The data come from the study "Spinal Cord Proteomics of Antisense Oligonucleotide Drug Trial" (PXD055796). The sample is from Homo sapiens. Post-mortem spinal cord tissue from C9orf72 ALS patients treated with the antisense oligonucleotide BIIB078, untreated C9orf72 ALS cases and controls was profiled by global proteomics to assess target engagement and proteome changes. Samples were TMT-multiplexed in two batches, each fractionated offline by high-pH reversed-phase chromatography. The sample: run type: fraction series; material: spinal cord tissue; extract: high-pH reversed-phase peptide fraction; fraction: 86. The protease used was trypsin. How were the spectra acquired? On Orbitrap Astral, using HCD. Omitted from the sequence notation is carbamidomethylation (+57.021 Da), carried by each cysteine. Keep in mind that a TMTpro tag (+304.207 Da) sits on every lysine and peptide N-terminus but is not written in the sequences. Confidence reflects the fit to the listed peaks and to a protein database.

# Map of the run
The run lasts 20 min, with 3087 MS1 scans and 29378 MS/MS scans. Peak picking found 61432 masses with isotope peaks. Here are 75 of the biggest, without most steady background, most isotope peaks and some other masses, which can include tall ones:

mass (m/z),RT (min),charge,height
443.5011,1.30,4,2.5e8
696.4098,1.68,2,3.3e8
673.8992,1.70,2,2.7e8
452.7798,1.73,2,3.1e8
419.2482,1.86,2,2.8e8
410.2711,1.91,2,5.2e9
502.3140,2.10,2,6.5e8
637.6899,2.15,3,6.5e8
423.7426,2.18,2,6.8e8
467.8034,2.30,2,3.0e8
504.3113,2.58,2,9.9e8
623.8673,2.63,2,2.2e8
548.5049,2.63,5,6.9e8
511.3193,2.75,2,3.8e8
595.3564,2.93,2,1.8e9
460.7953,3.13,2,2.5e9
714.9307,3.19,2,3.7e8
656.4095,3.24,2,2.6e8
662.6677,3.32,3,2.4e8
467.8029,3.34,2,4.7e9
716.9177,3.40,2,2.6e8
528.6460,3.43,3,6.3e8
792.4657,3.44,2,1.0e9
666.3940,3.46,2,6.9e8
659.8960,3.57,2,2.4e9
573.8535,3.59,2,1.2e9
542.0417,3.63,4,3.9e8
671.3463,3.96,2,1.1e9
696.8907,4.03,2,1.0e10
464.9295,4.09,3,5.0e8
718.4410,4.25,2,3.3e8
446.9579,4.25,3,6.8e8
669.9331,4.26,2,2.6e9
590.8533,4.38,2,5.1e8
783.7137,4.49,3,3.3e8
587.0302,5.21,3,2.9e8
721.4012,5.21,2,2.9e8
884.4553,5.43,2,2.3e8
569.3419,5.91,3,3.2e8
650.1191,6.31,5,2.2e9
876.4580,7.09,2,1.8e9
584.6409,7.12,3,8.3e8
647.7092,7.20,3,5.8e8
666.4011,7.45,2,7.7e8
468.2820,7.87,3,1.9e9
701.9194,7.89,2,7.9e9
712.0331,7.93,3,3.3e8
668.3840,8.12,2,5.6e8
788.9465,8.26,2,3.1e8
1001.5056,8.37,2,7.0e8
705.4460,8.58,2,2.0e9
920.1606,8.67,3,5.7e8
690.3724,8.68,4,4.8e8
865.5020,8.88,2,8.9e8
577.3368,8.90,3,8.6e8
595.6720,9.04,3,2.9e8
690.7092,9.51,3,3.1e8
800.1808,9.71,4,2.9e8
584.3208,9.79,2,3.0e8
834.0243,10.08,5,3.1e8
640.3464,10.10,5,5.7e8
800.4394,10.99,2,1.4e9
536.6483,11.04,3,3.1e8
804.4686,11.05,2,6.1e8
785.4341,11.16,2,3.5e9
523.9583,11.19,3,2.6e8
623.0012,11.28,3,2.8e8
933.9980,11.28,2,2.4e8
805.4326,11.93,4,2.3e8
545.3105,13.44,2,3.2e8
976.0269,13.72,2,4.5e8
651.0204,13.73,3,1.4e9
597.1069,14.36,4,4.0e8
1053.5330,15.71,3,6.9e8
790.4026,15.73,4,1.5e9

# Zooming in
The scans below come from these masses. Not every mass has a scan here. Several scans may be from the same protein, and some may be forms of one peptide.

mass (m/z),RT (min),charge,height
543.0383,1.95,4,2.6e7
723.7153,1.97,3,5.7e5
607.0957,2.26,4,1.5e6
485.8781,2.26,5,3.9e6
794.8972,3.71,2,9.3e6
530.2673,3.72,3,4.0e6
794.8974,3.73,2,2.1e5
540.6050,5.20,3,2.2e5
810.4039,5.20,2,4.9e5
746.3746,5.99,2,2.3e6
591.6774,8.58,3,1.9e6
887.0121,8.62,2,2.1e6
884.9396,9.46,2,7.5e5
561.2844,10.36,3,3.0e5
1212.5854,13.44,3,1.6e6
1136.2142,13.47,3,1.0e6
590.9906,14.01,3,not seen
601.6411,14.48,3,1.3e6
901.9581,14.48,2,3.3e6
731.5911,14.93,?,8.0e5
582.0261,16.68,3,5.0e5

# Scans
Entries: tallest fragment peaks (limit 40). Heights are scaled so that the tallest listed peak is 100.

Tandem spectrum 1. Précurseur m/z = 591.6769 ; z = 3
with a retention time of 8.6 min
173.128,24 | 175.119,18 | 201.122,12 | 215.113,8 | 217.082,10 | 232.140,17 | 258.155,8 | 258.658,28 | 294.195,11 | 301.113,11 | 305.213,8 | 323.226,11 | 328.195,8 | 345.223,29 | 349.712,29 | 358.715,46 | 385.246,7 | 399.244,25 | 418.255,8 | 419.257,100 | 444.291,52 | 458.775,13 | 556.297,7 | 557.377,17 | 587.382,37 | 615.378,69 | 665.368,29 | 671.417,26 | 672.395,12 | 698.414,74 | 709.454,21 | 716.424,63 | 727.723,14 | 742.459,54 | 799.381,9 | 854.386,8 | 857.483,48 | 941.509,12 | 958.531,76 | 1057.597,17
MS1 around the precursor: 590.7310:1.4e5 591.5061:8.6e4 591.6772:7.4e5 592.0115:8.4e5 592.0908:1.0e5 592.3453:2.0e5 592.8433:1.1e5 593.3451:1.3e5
Hits:
* GGPVTVTDANLVLGR: 99%
From: 5-oxoprolinase (OPLAH, O14841)
Peak annotations: 173.128 [internal VT-CO] | 175.119 [y1] | 201.122 [internal VT] | 215.113 [y2-NH3] | 217.082 [internal TD] | 232.140 [y2] | 301.113 [internal DAN] | 305.213 [cleaved tag] | 328.195 [y3-NH3] | 345.223 [y3] | 419.257 [b2] | 444.291 [y4] | 557.377 [y5] | 587.382 [a4] | 615.378 [b4] | 671.417 [y6] | 698.414 [b5-H2O] | 716.424 [b5] | 742.459 [y7] | 857.483 [y8] | 941.509 [y9-NH3] | 958.531 [y9] | 1057.597 [y10]

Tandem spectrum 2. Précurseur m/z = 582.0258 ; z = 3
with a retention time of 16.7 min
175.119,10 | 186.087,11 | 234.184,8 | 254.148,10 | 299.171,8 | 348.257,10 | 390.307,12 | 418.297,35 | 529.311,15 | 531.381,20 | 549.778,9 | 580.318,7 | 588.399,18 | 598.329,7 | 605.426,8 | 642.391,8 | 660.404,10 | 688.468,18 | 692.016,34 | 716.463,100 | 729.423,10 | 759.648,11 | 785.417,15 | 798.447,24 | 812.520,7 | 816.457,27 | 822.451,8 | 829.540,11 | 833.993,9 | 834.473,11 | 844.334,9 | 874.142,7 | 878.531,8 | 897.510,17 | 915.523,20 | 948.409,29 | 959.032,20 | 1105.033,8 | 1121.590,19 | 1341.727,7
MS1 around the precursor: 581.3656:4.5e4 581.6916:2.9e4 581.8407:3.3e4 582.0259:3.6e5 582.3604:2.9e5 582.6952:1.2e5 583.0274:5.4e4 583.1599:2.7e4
Hits: none found

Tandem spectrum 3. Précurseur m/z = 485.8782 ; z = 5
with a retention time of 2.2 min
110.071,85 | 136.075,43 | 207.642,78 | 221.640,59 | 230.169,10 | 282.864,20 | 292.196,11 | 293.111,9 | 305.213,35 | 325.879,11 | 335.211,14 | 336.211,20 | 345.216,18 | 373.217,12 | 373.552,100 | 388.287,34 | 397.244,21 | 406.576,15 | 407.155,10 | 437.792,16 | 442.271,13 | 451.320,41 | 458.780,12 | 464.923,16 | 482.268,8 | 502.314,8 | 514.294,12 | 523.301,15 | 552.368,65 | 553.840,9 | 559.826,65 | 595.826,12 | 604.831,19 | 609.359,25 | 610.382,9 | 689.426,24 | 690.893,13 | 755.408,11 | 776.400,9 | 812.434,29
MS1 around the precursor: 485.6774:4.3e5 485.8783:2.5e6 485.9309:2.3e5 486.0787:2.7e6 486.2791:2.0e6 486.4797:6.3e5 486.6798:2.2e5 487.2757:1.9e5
Hits:
* HKEDVYENLHTK: 99%
From: Tyrosine-protein phosphatase non-receptor type 6 (PTPN6, P29350)
Peak annotations: 110.071 [immonium H] | 136.075 [immonium Y] | 221.640 [b1^2] | 292.196 [b2^3] | 293.111 [internal YE] | 305.213 [cleaved tag] | 335.211 [b3^3] | 336.211 [y3-H2O^2] | 345.216 [y3^2] | 373.552 [b4^3] | 406.576 [b5^3] | 407.155 [internal YEN] | 437.792 [b2^2] | 442.271 [b1] | 451.320 [y1] | 458.780 [y5^2] | 502.314 [b3^2] | 514.294 [y6-H2O^2] | 523.301 [y6^2] | 552.368 [y2] | 559.826 [b4^2] | 595.826 [y7-H2O^2] | 604.831 [y7^2] | 609.359 [b5^2] | 689.426 [y3] | 690.893 [b6^2] | 755.408 [b7^2] | 776.400 [y10^2] | 812.434 [b8^2]

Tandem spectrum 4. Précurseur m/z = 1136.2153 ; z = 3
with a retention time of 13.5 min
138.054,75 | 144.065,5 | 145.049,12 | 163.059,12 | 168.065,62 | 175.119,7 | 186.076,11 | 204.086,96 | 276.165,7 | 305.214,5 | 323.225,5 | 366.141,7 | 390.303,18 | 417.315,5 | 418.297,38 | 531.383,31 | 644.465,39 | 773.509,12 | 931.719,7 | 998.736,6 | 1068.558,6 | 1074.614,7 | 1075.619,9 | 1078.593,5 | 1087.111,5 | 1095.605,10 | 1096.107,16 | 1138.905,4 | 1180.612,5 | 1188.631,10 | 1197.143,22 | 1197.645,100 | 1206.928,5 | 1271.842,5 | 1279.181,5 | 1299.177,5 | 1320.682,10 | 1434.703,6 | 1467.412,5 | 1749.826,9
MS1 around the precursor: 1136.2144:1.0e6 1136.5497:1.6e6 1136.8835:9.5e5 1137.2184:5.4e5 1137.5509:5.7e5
Hits:
* ILIWEDGSLEINN(+1216.42)ITR: 90%
From: Contactin-1 (CNTN1, Q12860)
Peak annotations: 138.054 [HexNAc fragment] | 144.065 [HexNAc fragment] | 168.065 [HexNAc-2H2O] | 175.119 [y1] | 186.076 [HexNAc-H2O] | 204.086 [HexNAc] | 276.165 [y2] | 305.214 [cleaved tag] | 366.141 [HexHexNAc] | 390.303 [a1] | 418.297 [b1] | 531.383 [b2] | 644.465 [b3] | 1074.614 [b6] | 1075.619 [b6 isotope] | 1095.605 [Y0^2] | 1096.107 [Y0^2 isotope] | 1197.143 [Y1^2]

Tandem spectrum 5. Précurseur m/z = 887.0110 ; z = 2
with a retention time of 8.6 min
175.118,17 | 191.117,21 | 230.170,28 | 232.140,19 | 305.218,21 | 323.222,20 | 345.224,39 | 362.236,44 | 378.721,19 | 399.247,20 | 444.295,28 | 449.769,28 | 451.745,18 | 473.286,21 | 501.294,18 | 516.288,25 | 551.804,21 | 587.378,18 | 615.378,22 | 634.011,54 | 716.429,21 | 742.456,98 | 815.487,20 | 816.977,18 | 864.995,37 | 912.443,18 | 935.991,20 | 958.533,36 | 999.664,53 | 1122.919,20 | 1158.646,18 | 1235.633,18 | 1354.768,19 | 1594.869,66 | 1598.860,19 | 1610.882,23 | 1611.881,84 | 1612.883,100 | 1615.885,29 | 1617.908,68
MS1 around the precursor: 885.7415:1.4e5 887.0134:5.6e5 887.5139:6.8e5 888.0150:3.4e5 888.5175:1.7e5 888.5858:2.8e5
The same neutral mass as scan 1, at another charge and at about the same time. Recurring here: scan 1's b4, b5, y1, y2, y3, y4, y7 and y9.
Hits:
* GGPVTVTDANLVLGR: 99%
From: 5-oxoprolinase (OPLAH, O14841)
Peak annotations: 175.118 [y1] | 232.140 [y2] | 345.224 [y3] | 362.236 [b1] | 444.295 [y4] | 615.378 [b4] | 716.429 [b5] | 742.456 [y7] | 815.487 [b6] | 958.533 [y9] | 1158.646 [y11] | 1354.768 [y13]

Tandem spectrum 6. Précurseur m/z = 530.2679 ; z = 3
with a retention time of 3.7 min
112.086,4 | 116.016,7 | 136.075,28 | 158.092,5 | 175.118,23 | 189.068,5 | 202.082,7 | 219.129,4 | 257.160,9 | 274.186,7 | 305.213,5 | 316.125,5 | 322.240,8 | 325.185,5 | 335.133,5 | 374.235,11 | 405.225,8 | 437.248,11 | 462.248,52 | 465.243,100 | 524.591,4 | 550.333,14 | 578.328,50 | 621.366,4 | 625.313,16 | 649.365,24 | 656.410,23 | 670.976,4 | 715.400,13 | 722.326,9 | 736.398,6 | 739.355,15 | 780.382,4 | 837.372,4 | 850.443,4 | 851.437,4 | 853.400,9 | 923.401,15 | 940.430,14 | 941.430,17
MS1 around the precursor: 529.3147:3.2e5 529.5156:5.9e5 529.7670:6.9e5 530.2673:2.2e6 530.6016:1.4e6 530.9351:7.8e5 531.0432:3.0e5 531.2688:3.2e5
Hits:
* CLASNNYGMVR: 99%
From: Contactin-1 (CNTN1, Q12860)
Peak annotations: 112.086 [immonium R-NH3] | 136.075 [immonium Y] | 158.092 [y1-NH3] | 175.118 [y1] | 189.068 [internal GM] | 202.082 [internal SN] | 257.160 [y2-NH3] | 274.186 [y2] | 305.213 [cleaved tag] | 316.125 [internal SNN] | 335.133 [internal NYG] | 405.225 [y3] | 437.248 [a1] | 462.248 [y4] | 465.243 [b1] | 524.591 [precursor-NH3^3] | 550.333 [a2] | 578.328 [b2] | 621.366 [a3] | 625.313 [y5] | 649.365 [b3] | 722.326 [y6-NH3] | 736.398 [b4] | 739.355 [y6] | 850.443 [b5] | 853.400 [y7] | 923.401 [y8-NH3] | 940.430 [y8] | 941.430 [y8 isotope]

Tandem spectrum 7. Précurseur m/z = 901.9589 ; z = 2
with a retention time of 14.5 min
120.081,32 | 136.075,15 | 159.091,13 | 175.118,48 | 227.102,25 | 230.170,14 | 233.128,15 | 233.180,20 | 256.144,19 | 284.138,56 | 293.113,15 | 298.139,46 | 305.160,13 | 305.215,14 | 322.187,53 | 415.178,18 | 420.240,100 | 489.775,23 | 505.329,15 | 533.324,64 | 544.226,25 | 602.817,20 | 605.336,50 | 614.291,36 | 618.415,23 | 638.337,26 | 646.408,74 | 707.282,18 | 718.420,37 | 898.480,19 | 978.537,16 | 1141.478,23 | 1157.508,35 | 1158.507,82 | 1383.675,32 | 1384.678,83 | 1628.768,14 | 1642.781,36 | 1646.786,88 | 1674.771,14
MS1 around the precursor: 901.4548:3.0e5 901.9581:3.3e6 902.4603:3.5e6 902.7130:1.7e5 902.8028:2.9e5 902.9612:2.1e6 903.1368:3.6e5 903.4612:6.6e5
Hits:
* DLIPWMEYEFR: 99%
From: Contactin-1 (CNTN1, Q12860)
Peak annotations: 120.081 [immonium F] | 136.075 [immonium Y] | 159.091 [immonium W] | 175.118 [y1] | 256.144 [internal PW-CO] | 284.138 [internal PW] | 293.113 [internal EY] | 305.160 [y2-NH3] | 305.215 [cleaved tag] | 322.187 [y2] | 415.178 [internal PWM] | 420.240 [b1] | 505.329 [a2] | 533.324 [b2] | 614.291 [y4] | 618.415 [a3] | 646.408 [b3] | 707.282 [internal PWMEY] | 1157.508 [y8] | 1383.675 [y10]

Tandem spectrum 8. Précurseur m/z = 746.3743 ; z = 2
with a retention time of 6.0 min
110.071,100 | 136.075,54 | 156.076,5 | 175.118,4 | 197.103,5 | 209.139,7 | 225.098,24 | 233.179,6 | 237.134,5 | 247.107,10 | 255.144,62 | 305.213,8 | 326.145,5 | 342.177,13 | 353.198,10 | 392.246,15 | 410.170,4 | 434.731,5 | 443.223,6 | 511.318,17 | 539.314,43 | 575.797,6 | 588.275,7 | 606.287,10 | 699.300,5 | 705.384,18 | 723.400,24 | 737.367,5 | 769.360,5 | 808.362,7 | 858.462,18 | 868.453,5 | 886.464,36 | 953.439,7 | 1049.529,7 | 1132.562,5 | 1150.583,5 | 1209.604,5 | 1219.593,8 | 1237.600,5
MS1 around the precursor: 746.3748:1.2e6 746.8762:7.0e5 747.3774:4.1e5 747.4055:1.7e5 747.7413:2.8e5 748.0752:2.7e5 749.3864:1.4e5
Hits:
* SFPSYYTSHV: 99%
From: Neurofilament light polypeptide (NEFL, P07196)
Peak annotations: 110.071 [immonium H] | 136.075 [immonium Y] | 197.103 [internal SH-CO] | 225.098 [internal SH] | 237.134 [y2-H2O] | 255.144 [y2] | 305.213 [cleaved tag] | 326.145 [internal TSH] | 342.177 [y3] | 392.246 [b1] | 443.223 [y4] | 511.318 [a2] | 539.314 [b2] | 588.275 [y5-H2O] | 606.287 [y5] | 699.300 [internal PSYYTS] | 705.384 [b4-H2O] | 723.400 [b4] | 737.367 [precursor-H2O^2] | 769.360 [y6] | 858.462 [a5] | 868.453 [b5-H2O] | 886.464 [b5] | 953.439 [y8] | 1049.529 [b6] | 1132.562 [b7-H2O] | 1150.583 [b7] | 1209.604 [a8] | 1219.593 [b8-H2O] | 1237.600 [b8]

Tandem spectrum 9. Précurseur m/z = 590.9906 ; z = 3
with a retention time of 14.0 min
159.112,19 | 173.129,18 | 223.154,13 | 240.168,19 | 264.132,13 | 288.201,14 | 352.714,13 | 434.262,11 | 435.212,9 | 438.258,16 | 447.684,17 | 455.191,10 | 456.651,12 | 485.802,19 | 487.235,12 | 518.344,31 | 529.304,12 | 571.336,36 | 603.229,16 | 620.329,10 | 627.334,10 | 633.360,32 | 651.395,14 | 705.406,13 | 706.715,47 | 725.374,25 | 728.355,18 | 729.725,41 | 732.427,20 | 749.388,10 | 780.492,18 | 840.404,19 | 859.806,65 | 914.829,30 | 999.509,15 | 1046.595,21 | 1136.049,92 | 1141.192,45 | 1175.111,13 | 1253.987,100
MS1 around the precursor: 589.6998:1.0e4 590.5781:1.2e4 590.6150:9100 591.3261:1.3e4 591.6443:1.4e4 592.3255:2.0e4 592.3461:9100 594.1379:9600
Hits: unknown

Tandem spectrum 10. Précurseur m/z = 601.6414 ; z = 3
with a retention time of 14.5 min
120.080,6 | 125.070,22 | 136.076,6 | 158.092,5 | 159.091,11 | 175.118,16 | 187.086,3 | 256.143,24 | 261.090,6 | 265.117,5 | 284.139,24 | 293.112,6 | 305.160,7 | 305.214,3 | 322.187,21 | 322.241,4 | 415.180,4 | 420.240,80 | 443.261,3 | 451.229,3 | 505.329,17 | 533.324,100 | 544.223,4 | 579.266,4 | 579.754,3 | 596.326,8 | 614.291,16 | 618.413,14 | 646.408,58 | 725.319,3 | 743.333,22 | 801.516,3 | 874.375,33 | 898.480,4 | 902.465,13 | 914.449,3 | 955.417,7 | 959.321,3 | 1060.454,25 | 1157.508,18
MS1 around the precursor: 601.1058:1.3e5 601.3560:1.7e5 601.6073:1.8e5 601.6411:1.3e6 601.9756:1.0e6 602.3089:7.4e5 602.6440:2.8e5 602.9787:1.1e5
Same neutral mass as scan 7, at another charge and at about the same time. The peaks in common include scan 7's b1, b2, b3, y1, y2, y4 and y8.
Hits:
* DLIPWMEYEFR: 99%
From: Contactin-1 (CNTN1, Q12860)
Peak annotations: 120.080 [immonium F] | 136.076 [immonium Y] | 158.092 [y1-NH3] | 159.091 [immonium W] | 175.118 [y1] | 256.143 [internal PW-CO] | 261.090 [internal ME] | 265.117 [internal EY-CO] | 284.139 [internal PW] | 293.112 [internal EY] | 305.160 [y2-NH3] | 305.214 [cleaved tag] | 322.187 [y2] | 415.180 [internal PWM] | 420.240 [b1] | 451.229 [y3] | 505.329 [a2] | 533.324 [b2] | 544.223 [internal PWME] | 614.291 [y4] | 618.413 [a3] | 646.408 [b3] | 725.319 [y5-H2O] | 743.333 [y5] | 874.375 [y6] | 1060.454 [y7] | 1157.508 [y8]

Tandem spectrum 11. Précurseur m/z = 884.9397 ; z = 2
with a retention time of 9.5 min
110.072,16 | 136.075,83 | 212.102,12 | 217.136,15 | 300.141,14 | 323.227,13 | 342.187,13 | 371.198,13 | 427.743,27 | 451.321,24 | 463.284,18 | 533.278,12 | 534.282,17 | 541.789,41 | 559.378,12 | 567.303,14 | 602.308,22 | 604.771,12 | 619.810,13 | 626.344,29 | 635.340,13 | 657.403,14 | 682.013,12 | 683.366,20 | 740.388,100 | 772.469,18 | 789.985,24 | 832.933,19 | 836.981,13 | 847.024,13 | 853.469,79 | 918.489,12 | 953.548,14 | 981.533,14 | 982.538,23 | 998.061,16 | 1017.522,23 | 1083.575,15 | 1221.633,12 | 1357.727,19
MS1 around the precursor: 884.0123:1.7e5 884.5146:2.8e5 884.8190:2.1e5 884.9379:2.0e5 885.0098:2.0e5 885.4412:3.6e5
Hits:
* SAYGGLQTSSYLMS: 80%
From: Neurofilament light polypeptide (NEFL, P07196), if the peptide is right
Peak annotations: 136.075 [immonium Y] | 463.284 [b2] | 626.344 [b3] | 683.366 [b4] | 740.388 [b5] | 853.469 [b6] | 981.533 [b7]

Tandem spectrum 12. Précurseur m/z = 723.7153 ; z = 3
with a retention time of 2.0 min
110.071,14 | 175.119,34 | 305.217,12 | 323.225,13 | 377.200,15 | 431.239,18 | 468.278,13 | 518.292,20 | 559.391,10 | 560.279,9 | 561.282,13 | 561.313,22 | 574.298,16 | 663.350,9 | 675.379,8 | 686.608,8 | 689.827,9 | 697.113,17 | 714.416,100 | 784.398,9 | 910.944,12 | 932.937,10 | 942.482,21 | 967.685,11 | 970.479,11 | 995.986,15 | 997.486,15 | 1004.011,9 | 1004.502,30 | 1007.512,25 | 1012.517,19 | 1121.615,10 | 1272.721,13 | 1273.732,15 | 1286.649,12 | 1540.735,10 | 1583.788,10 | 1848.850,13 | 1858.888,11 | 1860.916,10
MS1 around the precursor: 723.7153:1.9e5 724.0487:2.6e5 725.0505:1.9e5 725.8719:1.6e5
Hits:
* YWAAHDKEEAANR: 90%
From: Contactin-1 (CNTN1, Q12860)
Peak annotations: 110.071 [immonium H] | 175.119 [y1] | 305.217 [cleaved tag] | 431.239 [y4] | 468.278 [b1] | 560.279 [y5] | 561.313 [y7^2] | 1121.615 [y7]

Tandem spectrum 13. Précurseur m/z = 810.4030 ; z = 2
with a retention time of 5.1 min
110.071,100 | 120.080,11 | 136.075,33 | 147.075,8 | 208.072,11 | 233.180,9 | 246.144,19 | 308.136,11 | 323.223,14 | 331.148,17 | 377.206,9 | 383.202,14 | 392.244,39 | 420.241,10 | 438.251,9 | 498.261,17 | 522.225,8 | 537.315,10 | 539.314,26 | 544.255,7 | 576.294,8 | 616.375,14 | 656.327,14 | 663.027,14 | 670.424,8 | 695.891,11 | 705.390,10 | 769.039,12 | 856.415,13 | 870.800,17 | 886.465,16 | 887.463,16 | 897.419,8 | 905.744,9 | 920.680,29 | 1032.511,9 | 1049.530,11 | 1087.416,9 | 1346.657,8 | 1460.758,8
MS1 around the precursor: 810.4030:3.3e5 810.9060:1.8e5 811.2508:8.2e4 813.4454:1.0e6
Relative to scan 8, the neutral mass is about 128.06 Da heavier. Recurring here: scan 8's b1, b2, b5 and b6. Shifted by that mass: that scan's y2 to 383.202 (y3 here), y6 to 897.419 (y7 here).
Hits:
* SFPSYYTSHVQ: 99%
From: Neurofilament light polypeptide (NEFL, P07196)
Peak annotations: 110.071 [immonium H] | 120.080 [immonium F] | 136.075 [immonium Y] | 147.075 [y1] | 246.144 [y2] | 383.202 [y3] | 392.244 [b1] | 539.314 [b2] | 705.390 [b4-H2O] | 886.465 [b5] | 887.463 [b5 isotope] | 897.419 [y7] | 1049.530 [b6]

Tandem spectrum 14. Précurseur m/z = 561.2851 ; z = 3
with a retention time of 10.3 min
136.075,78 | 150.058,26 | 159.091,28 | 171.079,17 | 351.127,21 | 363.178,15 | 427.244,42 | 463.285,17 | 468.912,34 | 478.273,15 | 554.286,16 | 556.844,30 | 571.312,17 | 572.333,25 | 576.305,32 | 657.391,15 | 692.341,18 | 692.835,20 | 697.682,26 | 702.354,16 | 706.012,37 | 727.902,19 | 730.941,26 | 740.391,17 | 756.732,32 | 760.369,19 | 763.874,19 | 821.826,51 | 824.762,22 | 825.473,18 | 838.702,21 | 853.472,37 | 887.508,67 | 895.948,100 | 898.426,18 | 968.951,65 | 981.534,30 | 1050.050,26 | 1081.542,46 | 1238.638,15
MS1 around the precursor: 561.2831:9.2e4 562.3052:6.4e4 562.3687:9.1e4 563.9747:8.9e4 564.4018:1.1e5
Hits:
* SAYGGLQTSSYLM: 85%
From: Neurofilament light polypeptide (NEFL, P07196)
Peak annotations: 136.075 [immonium Y] | 150.058 [y1] | 463.285 [b2] | 740.391 [b5] | 853.472 [b6] | 981.534 [b7] | 1238.638 [b10-H2O]

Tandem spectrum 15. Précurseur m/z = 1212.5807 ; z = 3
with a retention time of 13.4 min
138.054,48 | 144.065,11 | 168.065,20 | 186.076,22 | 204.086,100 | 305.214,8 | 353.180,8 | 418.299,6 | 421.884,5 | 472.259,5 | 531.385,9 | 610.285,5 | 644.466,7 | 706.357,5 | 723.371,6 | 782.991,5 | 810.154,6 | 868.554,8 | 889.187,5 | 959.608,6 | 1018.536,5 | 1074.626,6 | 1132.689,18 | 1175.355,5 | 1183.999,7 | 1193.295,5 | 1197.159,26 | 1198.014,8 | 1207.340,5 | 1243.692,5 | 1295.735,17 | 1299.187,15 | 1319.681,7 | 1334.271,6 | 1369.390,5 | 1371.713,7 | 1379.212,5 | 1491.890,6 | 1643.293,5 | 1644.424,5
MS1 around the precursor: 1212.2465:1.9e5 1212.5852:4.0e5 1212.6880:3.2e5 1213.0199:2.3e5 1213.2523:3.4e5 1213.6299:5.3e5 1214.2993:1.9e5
Hits:
* ILIWEDGSLEINN(+1444.53)ITR with an M+1 precursor: 90%
From: Contactin-1 (CNTN1, Q12860)
Peak annotations: 138.054 [HexNAc fragment] | 144.065 [HexNAc fragment] | 168.065 [HexNAc-2H2O] | 186.076 [HexNAc-H2O] | 204.086 [HexNAc] | 305.214 [cleaved tag] | 418.299 [b1] | 531.385 [b2] | 644.466 [b3] | 959.608 [b5] | 1074.626 [b6] | 1197.159 [Y1^2] | 1371.713 [Y2+Fuc^2]

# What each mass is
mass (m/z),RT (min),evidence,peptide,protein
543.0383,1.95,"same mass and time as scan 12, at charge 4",YWAAHDKEEAANR,CNTN1
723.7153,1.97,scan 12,YWAAHDKEEAANR,CNTN1
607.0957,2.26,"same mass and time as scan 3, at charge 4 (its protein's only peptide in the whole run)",HKEDVYENLHTK,PTPN6 (rests on one peptide)
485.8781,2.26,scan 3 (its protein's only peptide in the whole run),HKEDVYENLHTK,PTPN6 (rests on one peptide)
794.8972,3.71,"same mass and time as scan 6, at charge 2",CLASNNYGMVR,CNTN1
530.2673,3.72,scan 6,CLASNNYGMVR,CNTN1
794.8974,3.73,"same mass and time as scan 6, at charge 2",CLASNNYGMVR,CNTN1
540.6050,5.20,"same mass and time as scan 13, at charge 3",SFPSYYTSHVQ,NEFL
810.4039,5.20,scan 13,SFPSYYTSHVQ,NEFL
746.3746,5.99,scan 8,SFPSYYTSHV,NEFL
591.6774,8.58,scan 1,GGPVTVTDANLVLGR,OPLAH
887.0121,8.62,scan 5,GGPVTVTDANLVLGR,OPLAH
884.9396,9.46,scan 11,SAYGGLQTSSYLMS (uncertain),"NEFL, if the peptide is right"
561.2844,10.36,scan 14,SAYGGLQTSSYLM,NEFL
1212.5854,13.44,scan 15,ILIWEDGSLEINN(+1444.53)ITR with an M+1 precursor,CNTN1
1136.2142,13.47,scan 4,ILIWEDGSLEINN(+1216.42)ITR,CNTN1
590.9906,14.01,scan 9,unassigned,-
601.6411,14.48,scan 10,DLIPWMEYEFR,CNTN1
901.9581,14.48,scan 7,DLIPWMEYEFR,CNTN1
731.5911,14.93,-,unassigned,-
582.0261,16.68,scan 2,unassigned,-

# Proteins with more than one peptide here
- Scans 4, 6, 7, 10, 12 and 15: 4 peptides of Contactin-1 (CNTN1, Q12860). These scans cover residues 114-124, 461-476, 670-680 and 844-856 of its 1018 residues.
- Scans 8, 13 and 14: 3 peptides of Neurofilament light polypeptide (NEFL, P07196). These scans cover residues 422-434 and 438-448 of its 543 residues. Scan 11 may belong here too.